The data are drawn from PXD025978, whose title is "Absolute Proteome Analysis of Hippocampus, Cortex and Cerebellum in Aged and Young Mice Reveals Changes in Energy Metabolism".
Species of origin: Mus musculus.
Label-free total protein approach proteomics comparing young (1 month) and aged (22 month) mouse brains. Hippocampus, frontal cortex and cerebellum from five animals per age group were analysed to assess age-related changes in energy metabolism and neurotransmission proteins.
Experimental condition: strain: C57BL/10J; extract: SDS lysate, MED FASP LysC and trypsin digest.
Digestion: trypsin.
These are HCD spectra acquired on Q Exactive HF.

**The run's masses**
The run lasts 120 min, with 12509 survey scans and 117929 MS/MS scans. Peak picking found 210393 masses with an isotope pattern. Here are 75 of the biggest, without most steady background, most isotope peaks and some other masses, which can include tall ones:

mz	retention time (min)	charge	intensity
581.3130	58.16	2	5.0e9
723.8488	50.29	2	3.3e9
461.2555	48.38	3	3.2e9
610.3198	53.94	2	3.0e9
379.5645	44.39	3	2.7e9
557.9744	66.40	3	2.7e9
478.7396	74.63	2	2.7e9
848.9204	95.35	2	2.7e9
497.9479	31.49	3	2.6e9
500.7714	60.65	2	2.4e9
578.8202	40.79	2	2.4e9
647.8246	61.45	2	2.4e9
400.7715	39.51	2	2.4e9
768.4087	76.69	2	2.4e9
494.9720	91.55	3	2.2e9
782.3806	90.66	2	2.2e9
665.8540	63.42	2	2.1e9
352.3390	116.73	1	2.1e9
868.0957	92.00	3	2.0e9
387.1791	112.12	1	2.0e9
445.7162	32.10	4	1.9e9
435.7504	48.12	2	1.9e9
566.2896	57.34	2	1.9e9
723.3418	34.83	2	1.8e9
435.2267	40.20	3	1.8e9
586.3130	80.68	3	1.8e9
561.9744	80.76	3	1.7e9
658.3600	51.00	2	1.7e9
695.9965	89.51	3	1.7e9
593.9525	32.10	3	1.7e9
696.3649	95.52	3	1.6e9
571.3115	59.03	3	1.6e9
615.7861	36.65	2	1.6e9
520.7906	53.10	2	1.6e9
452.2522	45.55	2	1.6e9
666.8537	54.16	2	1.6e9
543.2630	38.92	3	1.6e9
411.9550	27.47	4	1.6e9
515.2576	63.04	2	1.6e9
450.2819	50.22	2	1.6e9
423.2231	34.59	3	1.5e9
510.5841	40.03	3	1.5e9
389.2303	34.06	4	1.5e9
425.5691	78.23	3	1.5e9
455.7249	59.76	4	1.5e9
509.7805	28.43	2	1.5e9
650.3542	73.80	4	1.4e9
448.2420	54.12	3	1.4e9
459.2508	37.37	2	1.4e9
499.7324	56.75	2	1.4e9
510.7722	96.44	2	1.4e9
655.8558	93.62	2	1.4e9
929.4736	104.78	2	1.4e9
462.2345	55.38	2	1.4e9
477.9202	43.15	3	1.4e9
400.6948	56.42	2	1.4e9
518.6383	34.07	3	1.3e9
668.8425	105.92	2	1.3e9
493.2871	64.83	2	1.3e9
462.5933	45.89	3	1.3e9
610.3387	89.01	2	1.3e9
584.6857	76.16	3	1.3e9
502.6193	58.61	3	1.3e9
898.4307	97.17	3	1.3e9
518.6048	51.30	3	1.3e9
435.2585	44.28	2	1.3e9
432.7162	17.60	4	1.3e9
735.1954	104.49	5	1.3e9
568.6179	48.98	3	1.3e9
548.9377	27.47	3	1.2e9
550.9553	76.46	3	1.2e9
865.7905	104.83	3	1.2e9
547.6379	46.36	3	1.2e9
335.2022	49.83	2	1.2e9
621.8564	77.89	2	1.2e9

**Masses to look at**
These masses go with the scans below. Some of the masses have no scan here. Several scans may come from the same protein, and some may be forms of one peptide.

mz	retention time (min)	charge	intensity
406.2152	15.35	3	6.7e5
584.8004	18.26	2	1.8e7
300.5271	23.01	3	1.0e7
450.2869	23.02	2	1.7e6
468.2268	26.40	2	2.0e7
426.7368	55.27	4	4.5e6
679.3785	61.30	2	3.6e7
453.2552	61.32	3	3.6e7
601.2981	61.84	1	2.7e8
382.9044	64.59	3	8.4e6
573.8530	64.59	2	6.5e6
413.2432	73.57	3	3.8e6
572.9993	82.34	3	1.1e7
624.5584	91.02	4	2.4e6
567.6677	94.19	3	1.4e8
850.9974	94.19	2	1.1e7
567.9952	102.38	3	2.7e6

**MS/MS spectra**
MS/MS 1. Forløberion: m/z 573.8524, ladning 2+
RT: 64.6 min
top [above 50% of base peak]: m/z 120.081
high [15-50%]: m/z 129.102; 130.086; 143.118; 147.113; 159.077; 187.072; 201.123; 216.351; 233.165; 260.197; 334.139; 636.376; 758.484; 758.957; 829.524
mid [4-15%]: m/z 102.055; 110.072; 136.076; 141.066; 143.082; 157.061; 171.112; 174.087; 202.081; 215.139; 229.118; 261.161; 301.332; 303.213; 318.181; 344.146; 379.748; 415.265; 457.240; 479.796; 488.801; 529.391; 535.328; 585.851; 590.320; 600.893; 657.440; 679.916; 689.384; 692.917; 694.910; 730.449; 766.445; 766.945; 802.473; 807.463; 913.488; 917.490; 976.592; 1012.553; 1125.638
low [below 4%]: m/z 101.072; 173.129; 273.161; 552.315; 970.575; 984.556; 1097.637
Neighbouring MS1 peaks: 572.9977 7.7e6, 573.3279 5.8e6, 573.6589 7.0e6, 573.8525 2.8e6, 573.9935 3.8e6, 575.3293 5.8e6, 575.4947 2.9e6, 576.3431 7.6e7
Labelled peaks: 147.113 [y1] | 303.213 [y2] | 657.440 [y5] | 758.484 [y6] | 379.748 [y6^2] | 829.524 [y7] | 415.265 [y7^2] | 976.592 [y8] | 488.801 [y8^2] | 171.112 [b2] | 318.181 [b3] | 129.102 [y1-18] | 130.086 [y1-17] | 479.796 [y8-18^2] | 143.118 [a2] | 101.072 [Q immonium] | 120.081 [F immonium]
Candidate sequences: {"GLFATQLIRK": "confident, 99%"}

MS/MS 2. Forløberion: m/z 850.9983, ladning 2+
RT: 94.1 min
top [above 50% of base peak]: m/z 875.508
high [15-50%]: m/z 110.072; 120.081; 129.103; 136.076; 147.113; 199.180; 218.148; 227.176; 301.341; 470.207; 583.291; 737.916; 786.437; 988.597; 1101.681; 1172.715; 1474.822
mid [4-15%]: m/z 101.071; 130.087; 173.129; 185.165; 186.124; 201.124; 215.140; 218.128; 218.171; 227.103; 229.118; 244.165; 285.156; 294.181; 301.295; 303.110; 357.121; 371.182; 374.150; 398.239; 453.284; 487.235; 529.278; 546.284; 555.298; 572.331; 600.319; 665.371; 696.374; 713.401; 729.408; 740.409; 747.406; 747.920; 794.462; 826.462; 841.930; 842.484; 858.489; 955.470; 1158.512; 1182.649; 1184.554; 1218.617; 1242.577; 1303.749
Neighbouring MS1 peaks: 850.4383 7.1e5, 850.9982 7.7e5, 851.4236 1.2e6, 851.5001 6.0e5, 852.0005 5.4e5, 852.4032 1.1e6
Labelled peaks: 147.113 [y1] | 294.181 [y2] | 665.371 [y5] | 875.508 [y7] | 988.597 [y8] | 1101.681 [y9] | 1172.715 [y10] | 1303.749 [y11] | 1474.822 [y13] | 737.916 [y13^2] | 794.462 [y14^2] | 227.176 [b2] | 398.239 [b4] | 529.278 [b5] | 600.319 [b6] | 713.401 [b7] | 129.103 [y1-18] | 130.087 [y1-17] | 858.489 [y7-17] | 729.408 [y13-17^2] | 583.291 [b6-17] | 696.374 [b7-17] | 199.180 [a2] | 842.484 [p-17^2] | 285.156 [int. IGN] | 303.110 [int. GNM] | 374.150 [int. GNMA] | 101.071 [Q immonium] | 120.081 [F immonium]
Candidate sequences: {"LIGNMALLPLRSQFK": "confident, 99%"}

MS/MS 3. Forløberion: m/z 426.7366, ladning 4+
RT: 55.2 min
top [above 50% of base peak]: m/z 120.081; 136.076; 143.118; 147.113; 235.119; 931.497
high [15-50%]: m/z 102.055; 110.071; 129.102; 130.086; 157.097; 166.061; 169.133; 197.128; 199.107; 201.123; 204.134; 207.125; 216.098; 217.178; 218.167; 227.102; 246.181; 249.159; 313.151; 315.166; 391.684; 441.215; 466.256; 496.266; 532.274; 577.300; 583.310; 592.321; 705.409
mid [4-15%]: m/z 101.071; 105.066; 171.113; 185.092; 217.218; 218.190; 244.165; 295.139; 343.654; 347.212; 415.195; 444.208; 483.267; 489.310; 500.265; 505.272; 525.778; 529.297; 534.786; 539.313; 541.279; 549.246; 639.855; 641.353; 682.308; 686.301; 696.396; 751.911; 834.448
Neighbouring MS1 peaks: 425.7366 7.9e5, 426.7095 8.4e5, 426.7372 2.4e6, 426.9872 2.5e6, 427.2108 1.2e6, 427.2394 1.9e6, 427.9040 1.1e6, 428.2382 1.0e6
Labelled peaks: 147.113 [y1] | 489.310 [y4] | 592.321 [y5] | 705.409 [y6] | 834.448 [y7] | 931.497 [y8] | 466.256 [y8^2] | 534.786 [y9^2] | 583.310 [y10^2] | 639.855 [y11^2] | 696.396 [y12^2] | 185.092 [b2] | 313.151 [b3] | 539.313 [b5] | 500.265 [b9^2] | 129.102 [y1-18] | 130.086 [y1-17] | 525.778 [y9-18^2] | 751.911 [y13-17^2] | 295.139 [b3-18] | 157.097 [a2] | 101.071 [Q immonium] | 102.055 [E immonium] | 110.071 [H immonium]
Candidate sequences: {"PSQILPHPELCSVRK": "confident, 99%"}

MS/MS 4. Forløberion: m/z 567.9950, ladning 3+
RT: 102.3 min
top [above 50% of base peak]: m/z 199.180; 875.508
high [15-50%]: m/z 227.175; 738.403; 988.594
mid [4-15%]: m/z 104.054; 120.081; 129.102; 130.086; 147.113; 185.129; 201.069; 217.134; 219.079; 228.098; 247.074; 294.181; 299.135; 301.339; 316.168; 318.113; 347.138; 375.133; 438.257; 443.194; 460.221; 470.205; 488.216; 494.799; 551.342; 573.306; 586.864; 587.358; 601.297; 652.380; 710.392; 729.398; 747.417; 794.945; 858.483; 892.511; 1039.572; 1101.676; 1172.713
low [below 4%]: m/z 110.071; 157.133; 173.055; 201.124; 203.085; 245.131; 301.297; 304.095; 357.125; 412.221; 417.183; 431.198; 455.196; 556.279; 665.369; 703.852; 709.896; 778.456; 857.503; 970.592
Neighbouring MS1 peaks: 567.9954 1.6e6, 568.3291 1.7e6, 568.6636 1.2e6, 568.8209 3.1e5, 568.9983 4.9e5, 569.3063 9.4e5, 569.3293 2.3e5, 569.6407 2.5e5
Against scan 2, the neutral mass is about 0.98 Da heavier. The peaks in common include that scan's b2, y1, y2, y5, y7, y8, y9 and y10. Moved by the same mass, divided by the ion's charge: that scan's b6 to 601.297, y13^2 to 738.403, y14^2 to 794.945.
Labelled peaks: 147.113 [y1] | 294.181 [y2] | 665.369 [y5] | 778.456 [y6] | 875.508 [y7] | 438.257 [y7^2] | 988.594 [y8] | 494.799 [y8^2] | 1101.676 [y9] | 551.342 [y9^2] | 1172.713 [y10] | 586.864 [y10^2] | 652.380 [y11^2] | 709.896 [y12^2] | 738.403 [y13^2] | 794.945 [y14^2] | 227.175 [b2] | 601.297 [b6] | 129.102 [y1-18] | 130.086 [y1-17] | 857.503 [y7-18] | 858.483 [y7-17] | 729.398 [y13-18^2] | 199.180 [a2] | 573.306 [a6] | 157.133 [int. AL-28] | 173.055 [int. GN(+0.98)] | 185.129 [int. AL] | 203.085 [int. MA] | 219.079 [int. N(+0.98)M-28] | 247.074 [int. N(+0.98)M] | 304.095 [int. GN(+0.98)M] | 316.168 [int. MAL] | 318.113 [int. N(+0.98)MA] | 375.133 [int. GN(+0.98)MA] | 417.183 [int. IGN(+0.98)M] | 431.198 [int. N(+0.98)MAL] | 104.054 [M immonium] | 120.081 [F immonium] | 710.392 [y12^2 13C]
Candidate sequences: {"LIGN(+0.98)MALLPLRSQFK": "confident, 99%"}

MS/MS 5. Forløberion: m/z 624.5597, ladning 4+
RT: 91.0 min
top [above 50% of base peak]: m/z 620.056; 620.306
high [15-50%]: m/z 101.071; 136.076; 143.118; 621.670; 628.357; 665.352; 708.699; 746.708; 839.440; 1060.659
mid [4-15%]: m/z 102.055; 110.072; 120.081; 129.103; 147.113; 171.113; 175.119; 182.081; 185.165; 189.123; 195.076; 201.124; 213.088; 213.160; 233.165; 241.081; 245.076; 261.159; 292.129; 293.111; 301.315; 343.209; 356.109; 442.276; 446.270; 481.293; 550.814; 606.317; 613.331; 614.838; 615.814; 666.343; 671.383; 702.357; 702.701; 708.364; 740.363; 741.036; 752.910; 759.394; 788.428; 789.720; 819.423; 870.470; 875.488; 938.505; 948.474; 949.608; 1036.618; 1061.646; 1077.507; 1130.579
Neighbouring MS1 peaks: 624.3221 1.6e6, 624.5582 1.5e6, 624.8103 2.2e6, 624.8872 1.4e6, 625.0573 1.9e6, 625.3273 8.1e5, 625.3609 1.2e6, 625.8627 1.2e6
Labelled peaks: 175.119 [y1] | 446.270 [y4] | 550.814 [y9^2] | 614.838 [y10^2] | 671.383 [y11^2] | 752.910 [y12^2] | 788.428 [y13^2] | 621.670 [y15^3] | 665.352 [y16^3] | 708.364 [y17^3] | 746.708 [y18^3] | 789.720 [y19^3] | 606.317 [y10-17^2] | 241.081 [b2-17] | 356.109 [b3-17] | 101.071 [a1] | 620.056 [p-18^4] | 620.306 [p-17^4] | 143.118 [int. GL-28] | 171.113 [int. GL] | 245.076 [int. ED] | 102.055 [E immonium] | 136.076 [Y immonium] | 708.699 [y17^3 13C]
Candidate sequences: {"QEDEMMRAYLQQLRQETGLR": "confident, 99%"}
Probably co-isolated: RVIEDLSGPYIWVPAR/3 at m/z 624.34, with 343.209 [y3] | 442.276 [y4] | 613.331 [b5] | 628.357 [y5] | 870.470 [b8] | 1130.579 [b10]

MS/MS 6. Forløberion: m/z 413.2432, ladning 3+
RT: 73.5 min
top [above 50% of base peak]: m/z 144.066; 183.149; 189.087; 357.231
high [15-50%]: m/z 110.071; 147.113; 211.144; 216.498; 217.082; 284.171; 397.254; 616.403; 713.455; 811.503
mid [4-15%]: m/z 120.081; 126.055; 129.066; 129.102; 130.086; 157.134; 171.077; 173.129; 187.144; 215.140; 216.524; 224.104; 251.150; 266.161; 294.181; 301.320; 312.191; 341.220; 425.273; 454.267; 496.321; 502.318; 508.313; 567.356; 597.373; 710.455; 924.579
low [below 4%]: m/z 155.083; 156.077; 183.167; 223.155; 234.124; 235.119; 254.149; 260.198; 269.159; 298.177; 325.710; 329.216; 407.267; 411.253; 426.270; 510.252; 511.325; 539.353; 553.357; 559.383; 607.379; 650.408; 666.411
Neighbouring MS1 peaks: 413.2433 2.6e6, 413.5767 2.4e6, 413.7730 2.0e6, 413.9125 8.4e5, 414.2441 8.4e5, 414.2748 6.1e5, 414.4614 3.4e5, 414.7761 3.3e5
Labelled peaks: 147.113 [y1] | 284.171 [y2] | 397.254 [y3] | 496.321 [y4] | 597.373 [y5] | 710.455 [y6] | 811.503 [y7] | 924.579 [y8] | 511.325 [y9^2] | 341.220 [y9^3] | 217.082 [b2] | 129.102 [y1-18] | 130.086 [y1-17] | 266.161 [y2-18] | 502.318 [y9-18^2] | 510.252 [b5-18] | 189.087 [a2] | 294.181 [int. TPL-18] | 312.191 [int. TPL] | 425.273 [int. PLTL] | 110.071 [H immonium]
Candidate sequences: {"DTPLTLTVLHK": "confident, 99%"}

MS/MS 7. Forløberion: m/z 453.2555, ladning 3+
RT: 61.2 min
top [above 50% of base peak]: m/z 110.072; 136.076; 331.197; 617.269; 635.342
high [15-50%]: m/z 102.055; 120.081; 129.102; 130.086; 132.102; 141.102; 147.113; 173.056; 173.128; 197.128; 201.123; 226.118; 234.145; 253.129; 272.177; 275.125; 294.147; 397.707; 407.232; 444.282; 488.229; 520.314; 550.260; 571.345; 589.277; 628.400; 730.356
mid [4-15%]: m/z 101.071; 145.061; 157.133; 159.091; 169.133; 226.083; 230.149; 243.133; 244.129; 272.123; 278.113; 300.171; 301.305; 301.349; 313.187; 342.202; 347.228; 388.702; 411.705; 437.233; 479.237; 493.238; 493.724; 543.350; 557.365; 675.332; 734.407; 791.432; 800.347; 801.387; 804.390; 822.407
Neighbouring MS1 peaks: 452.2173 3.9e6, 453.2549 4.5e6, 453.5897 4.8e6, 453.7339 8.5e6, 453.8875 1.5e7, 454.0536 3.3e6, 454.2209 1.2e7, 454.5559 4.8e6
Labelled peaks: 147.113 [y1] | 234.145 [y2] | 331.197 [y3] | 444.282 [y4] | 557.365 [y5] | 628.400 [y6] | 488.229 [b4] | 617.269 [b5] | 730.356 [b6] | 801.387 [b7] | 129.102 [y1-18] | 130.086 [y1-17] | 313.187 [y3-18] | 120.081 [b2-17^2] | 589.277 [a5] | 102.055 [E immonium]
Candidate sequences: {"RVCEEIAIIPSK": "confident, 99%"}

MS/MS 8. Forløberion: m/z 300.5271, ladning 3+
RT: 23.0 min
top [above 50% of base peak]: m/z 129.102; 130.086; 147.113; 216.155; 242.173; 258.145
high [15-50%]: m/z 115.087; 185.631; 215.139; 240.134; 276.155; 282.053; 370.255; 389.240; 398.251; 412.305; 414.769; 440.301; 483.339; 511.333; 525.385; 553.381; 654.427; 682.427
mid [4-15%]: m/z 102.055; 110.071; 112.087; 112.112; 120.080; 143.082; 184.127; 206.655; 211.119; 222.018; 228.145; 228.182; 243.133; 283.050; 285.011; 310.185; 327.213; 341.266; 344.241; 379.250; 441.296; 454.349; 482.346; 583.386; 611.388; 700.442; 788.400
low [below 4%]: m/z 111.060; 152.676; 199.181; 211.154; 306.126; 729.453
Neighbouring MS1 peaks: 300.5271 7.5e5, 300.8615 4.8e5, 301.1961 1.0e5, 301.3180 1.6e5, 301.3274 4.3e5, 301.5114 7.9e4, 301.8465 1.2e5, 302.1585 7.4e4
Labelled peaks: 147.113 [y1] | 276.155 [y2] | 389.240 [y3] | 379.250 [y6^2] | 414.769 [y7^2] | 143.082 [b2] | 398.251 [b4] | 511.333 [b5] | 129.102 [y1-18] | 130.086 [y1-17] | 258.145 [y2-18] | 583.386 [y5-18] | 115.087 [a2] | 370.255 [a4] | 483.339 [a5] | 327.213 [int. ARV] | 440.301 [int. ARVI] | 482.346 [int. RVII] | 102.055 [E immonium] | 112.087 [R-17 immonium]
Candidate sequences: {"AARVIIEK": "confident, 99%"}

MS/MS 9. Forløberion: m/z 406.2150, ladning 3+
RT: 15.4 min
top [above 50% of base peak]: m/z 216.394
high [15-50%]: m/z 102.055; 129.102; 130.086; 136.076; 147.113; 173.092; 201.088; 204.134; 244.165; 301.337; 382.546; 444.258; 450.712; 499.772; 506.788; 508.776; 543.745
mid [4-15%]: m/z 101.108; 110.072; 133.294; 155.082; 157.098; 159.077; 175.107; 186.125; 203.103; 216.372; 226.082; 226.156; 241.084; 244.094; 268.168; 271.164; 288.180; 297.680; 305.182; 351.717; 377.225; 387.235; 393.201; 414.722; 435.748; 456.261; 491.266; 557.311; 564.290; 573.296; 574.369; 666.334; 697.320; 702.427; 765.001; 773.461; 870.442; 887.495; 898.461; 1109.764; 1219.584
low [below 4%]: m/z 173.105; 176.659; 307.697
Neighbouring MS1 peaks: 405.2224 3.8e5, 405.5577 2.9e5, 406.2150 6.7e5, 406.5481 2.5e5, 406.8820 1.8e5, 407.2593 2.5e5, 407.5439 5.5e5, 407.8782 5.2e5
Labelled peaks: 147.113 [y1] | 204.134 [y2] | 305.182 [y3] | 574.369 [y5] | 702.427 [y6] | 351.717 [y6^2] | 773.461 [y7] | 387.235 [y7^2] | 887.495 [y8] | 444.258 [y8^2] | 508.776 [y9^2] | 573.296 [y10^2] | 201.088 [b2] | 129.102 [y1-18] | 130.086 [y1-17] | 186.125 [y2-18] | 435.748 [y8-17^2] | 499.772 [y9-18^2] | 564.290 [y10-18^2] | 173.092 [a2] | 101.108 [K immonium] | 102.055 [E immonium]
Candidate sequences: {"AEENAQRLTGK": "confident, 99%"}

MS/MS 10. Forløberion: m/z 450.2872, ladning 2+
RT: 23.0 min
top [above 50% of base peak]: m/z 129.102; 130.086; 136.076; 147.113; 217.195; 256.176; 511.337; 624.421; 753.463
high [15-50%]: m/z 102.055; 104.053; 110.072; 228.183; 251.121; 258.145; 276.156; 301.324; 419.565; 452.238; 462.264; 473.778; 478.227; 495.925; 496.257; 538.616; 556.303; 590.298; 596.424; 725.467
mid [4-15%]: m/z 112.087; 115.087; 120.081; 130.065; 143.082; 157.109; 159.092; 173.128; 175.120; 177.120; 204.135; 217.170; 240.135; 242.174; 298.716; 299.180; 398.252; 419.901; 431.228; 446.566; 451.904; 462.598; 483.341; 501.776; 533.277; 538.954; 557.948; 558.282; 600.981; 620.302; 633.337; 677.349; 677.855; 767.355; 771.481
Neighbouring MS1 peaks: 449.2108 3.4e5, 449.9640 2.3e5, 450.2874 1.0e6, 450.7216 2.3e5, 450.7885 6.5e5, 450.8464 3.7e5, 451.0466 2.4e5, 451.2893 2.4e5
The same neutral mass as scan 8, at another charge and at about the same time. Recurring here: scan 8's b2, b4, b5, y1 and y2.
Labelled peaks: 147.113 [y1] | 276.156 [y2] | 143.082 [b2] | 299.180 [b3] | 398.252 [b4] | 511.337 [b5] | 624.421 [b6] | 753.463 [b7] | 129.102 [y1-18] | 130.086 [y1-17] | 258.145 [y2-18] | 115.087 [a2] | 483.341 [a5] | 596.424 [a6] | 725.467 [a7] | 102.055 [E immonium] | 112.087 [R-17 immonium]
Candidate sequences: {"AARVIIEK": "confident, 99%"}

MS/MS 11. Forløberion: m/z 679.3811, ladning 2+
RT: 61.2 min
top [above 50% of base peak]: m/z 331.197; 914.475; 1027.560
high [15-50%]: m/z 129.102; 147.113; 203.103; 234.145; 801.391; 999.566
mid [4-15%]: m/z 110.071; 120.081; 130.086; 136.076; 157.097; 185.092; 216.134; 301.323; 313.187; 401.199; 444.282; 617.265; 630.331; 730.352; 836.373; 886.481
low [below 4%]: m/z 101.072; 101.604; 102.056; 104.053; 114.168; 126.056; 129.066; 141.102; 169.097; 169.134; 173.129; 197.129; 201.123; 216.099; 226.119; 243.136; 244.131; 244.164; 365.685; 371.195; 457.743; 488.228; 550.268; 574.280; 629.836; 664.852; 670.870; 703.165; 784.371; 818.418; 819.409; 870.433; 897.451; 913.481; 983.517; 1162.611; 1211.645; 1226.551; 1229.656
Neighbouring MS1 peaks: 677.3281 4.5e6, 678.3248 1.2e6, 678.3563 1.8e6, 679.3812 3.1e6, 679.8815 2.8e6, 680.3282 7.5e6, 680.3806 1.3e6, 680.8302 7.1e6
Same neutral mass as scan 7, at another charge and at about the same time. Recurring here: scan 7's b4, b5, b6, b7, y1, y2, y3 and y4.
Labelled peaks: 147.113 [y1] | 234.145 [y2] | 331.197 [y3] | 444.282 [y4] | 999.566 [y9] | 488.228 [b4] | 617.265 [b5] | 730.352 [b6] | 365.685 [b6^2] | 801.391 [b7] | 401.199 [b7^2] | 914.475 [b8] | 457.743 [b8^2] | 1027.560 [b9] | 1211.645 [b11] | 129.102 [y1-18] | 130.086 [y1-17] | 216.134 [y2-18] | 313.187 [y3-18] | 784.371 [b7-17] | 897.451 [b8-17] | 886.481 [a8] | 670.870 [p-17^2] | 157.097 [int. PS-28] | 185.092 [int. PS] | 243.136 [int. EI] | 102.056 [E immonium]
Candidate sequences: {"RVCEEIAIIPSK": "confident, 99%"}

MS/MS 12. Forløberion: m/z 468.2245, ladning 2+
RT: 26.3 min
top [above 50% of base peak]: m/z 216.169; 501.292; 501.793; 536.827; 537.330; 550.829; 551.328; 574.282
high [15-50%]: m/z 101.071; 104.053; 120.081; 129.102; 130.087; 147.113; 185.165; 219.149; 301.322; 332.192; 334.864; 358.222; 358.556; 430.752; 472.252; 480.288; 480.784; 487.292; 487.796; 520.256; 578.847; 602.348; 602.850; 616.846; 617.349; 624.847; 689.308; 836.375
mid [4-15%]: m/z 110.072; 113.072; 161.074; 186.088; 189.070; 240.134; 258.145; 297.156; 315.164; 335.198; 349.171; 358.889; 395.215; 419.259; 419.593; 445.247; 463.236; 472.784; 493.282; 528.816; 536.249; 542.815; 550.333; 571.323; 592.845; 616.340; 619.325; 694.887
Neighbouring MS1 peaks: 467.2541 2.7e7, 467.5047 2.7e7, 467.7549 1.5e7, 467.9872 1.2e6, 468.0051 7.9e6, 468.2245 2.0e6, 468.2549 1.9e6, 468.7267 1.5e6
Labelled peaks: 147.113 [y1] | 349.171 [y3] | 574.282 [y5] | 689.308 [y6] | 836.375 [y7] | 129.102 [y1-18] | 130.087 [y1-17] | 219.149 [a2] | 101.071 [Q immonium] | 120.081 [F immonium]
Candidate sequences: {"VFDPQSDK": "probable, 90%"}

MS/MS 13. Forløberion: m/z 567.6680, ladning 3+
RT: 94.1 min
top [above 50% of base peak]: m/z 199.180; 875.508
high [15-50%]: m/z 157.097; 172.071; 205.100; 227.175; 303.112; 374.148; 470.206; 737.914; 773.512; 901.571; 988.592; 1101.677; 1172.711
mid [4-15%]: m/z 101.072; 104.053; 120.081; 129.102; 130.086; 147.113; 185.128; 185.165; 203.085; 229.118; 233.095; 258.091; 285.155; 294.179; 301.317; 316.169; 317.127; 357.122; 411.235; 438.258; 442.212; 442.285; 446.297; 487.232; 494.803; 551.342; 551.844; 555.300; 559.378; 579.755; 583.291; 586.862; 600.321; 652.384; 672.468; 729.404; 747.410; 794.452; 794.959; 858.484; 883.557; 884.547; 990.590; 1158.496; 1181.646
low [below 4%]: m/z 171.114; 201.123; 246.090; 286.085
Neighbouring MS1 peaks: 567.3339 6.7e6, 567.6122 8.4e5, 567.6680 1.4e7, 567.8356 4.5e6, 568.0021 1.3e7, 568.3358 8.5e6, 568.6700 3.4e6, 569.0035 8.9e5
Same neutral mass as scan 2, at another charge and at about the same time. Recurring here: scan 2's y1, y2, y7, y8, y9, y10, y13^2 and y14^2.
Labelled peaks: 147.113 [y1] | 294.179 [y2] | 875.508 [y7] | 438.258 [y7^2] | 988.592 [y8] | 494.803 [y8^2] | 1101.677 [y9] | 551.342 [y9^2] | 1172.711 [y10] | 586.862 [y10^2] | 652.384 [y11^2] | 737.914 [y13^2] | 794.452 [y14^2] | 227.175 [b2] | 600.321 [b6] | 129.102 [y1-18] | 130.086 [y1-17] | 858.484 [y7-17] | 729.404 [y13-17^2] | 583.291 [b6-17] | 199.180 [a2] | 171.114 [int. IG] | 172.071 [int. GN] | 185.128 [int. AL] | 203.085 [int. MA] | 246.090 [int. NM] | 285.155 [int. IGN] | 303.112 [int. GNM] | 316.169 [int. MAL] | 317.127 [int. NMA] | 374.148 [int. GNMA] | 101.072 [Q immonium] | 104.053 [M immonium] | 120.081 [F immonium] | 551.844 [y9^2 13C] | 794.959 [y14^2 13C]
Candidate sequences: {"LIGNMALLPLRSQFK": "confident, 99%"}
Probably co-isolated: TMQTLLSLVK/2 at m/z 567.33, with 233.095 [b2] | 446.297 [y4] | 559.378 [y5] | 672.468 [y6] | 773.512 [y7] | 901.571 [y8]

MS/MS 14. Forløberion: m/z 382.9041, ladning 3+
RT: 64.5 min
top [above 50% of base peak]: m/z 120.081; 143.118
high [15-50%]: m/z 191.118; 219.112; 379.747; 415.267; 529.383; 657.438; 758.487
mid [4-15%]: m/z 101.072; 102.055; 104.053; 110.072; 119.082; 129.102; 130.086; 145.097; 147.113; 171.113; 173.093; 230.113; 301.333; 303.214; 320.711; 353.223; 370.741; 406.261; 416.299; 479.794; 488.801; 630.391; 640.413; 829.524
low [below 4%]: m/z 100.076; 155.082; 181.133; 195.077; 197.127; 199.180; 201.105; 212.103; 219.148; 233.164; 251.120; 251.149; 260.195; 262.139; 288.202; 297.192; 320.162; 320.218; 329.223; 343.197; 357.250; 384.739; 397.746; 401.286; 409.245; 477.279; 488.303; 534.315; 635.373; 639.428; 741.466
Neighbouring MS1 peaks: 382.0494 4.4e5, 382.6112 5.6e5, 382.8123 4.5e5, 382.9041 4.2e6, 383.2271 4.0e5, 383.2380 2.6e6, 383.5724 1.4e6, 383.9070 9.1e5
The same neutral mass as scan 1, in a different charge state and at about the same time. The peaks in common include that scan's y1, y2, y5, y6, y6^2, y7, y7^2 and y8^2.
Labelled peaks: 147.113 [y1] | 303.214 [y2] | 416.299 [y3] | 529.383 [y4] | 657.438 [y5] | 329.223 [y5^2] | 758.487 [y6] | 379.747 [y6^2] | 829.524 [y7] | 415.267 [y7^2] | 488.801 [y8^2] | 171.113 [b2] | 129.102 [y1-18] | 130.086 [y1-17] | 640.413 [y5-17] | 320.711 [y5-17^2] | 741.466 [y6-17] | 370.741 [y6-18^2] | 406.261 [y7-18^2] | 479.794 [y8-18^2] | 143.118 [a2] | 145.097 [int. AT-28] | 155.082 [int. AT-18] | 173.093 [int. AT] | 191.118 [int. FA-28] | 212.103 [int. TQ-18] | 219.112 [int. FA] | 230.113 [int. TQ] | 320.162 [int. FAT] | 343.197 [int. TQL] | 101.072 [Q immonium] | 120.081 [F immonium]
Candidate sequences: {"GLFATQLIRK": "confident, 99%"}

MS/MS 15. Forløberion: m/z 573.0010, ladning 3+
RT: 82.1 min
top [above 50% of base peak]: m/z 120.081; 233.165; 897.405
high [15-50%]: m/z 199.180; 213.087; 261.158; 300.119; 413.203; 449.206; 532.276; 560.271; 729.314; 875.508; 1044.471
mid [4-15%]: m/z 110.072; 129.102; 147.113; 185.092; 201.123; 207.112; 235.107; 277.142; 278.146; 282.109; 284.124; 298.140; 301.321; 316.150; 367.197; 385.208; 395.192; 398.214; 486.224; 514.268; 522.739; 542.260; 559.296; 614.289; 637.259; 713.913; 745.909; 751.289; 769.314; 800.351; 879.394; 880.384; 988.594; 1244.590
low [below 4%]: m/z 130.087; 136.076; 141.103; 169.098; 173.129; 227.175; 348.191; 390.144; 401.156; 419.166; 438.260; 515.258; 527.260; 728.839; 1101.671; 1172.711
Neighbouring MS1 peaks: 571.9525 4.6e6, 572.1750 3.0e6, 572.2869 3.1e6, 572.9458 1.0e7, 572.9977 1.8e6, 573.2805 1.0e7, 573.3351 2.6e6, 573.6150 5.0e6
Compared with scan 13, this peptide measures about 16.00 Da heavier. The peaks in common include scan 13's b2, y1, y7, y7^2, y8, y9 and y10. Moved by the same mass, divided by the ion's charge: that scan's y13^2 to 745.909.
Labelled peaks: 147.113 [y1] | 875.508 [y7] | 438.260 [y7^2] | 988.594 [y8] | 1101.671 [y9] | 1172.711 [y10] | 745.909 [y13^2] | 227.175 [b2] | 129.102 [y1-18] | 130.087 [y1-17] | 713.913 [y13-64^2] | 527.260 [b5-18] | 199.180 [a2] | 390.144 [int. GNM(+15.99)A] | 120.081 [F immonium]
Candidate sequences: {"LIGNM(+15.99)ALLPLRSQFK": "probable, 90%"}
Probably co-isolated: LFPDSLFPADSEHNK/3 at m/z 572.95, with 261.158 [b2] | 398.214 [y3] | 560.271 [b5] | 614.289 [y5] | 729.314 [y6] | 800.351 [y7] | 897.405 [y8] | 1044.471 [y9] | 1244.590 [y11]

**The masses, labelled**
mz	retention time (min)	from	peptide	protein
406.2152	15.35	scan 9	AEENAQRLTGK	Smyd5
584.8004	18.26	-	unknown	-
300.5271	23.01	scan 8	AARVIIEK	Rps17
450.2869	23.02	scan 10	AARVIIEK	Rps17
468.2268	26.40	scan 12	VFDPQSDK	Arpc3
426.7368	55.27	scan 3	PSQILPHPELCSVRK	Smyd5
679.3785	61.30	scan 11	RVCEEIAIIPSK	Rps17
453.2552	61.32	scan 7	RVCEEIAIIPSK	Rps17
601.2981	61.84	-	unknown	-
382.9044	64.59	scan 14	GLFATQLIRK	Smyd5
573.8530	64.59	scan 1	GLFATQLIRK	Smyd5
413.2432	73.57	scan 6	DTPLTLTVLHK	Serpina6
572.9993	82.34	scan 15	LIGNM(+15.99)ALLPLRSQFK	Arpc3
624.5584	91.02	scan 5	QEDEMMRAYLQQLRQETGLR	Arpc3
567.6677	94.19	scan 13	LIGNMALLPLRSQFK	Arpc3
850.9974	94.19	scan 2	LIGNMALLPLRSQFK	Arpc3
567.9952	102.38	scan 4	LIGN(+0.98)MALLPLRSQFK	Arpc3

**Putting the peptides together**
- Scans 1, 3, 9 and 14: 3 peptides of Protein-lysine N-trimethyltransferase SMYD5 (Smyd5, Q3TYX3). These scans cover residues 35-44 and 80-105 of its 416 residues.
- Scans 2, 4, 5, 12, 13 and 15: 3 peptides of Actin-related protein 2/3 complex subunit 3 (Arpc3, Q9JM76). These scans cover residues 15-29, 124-143 and 148-155 of its 178 residues.
- Scans 7, 8, 10 and 11: 2 peptides of Small ribosomal subunit protein eS17 (Rps17, P63276). These scans cover residues 12-19 and 33-44 of its 135 residues.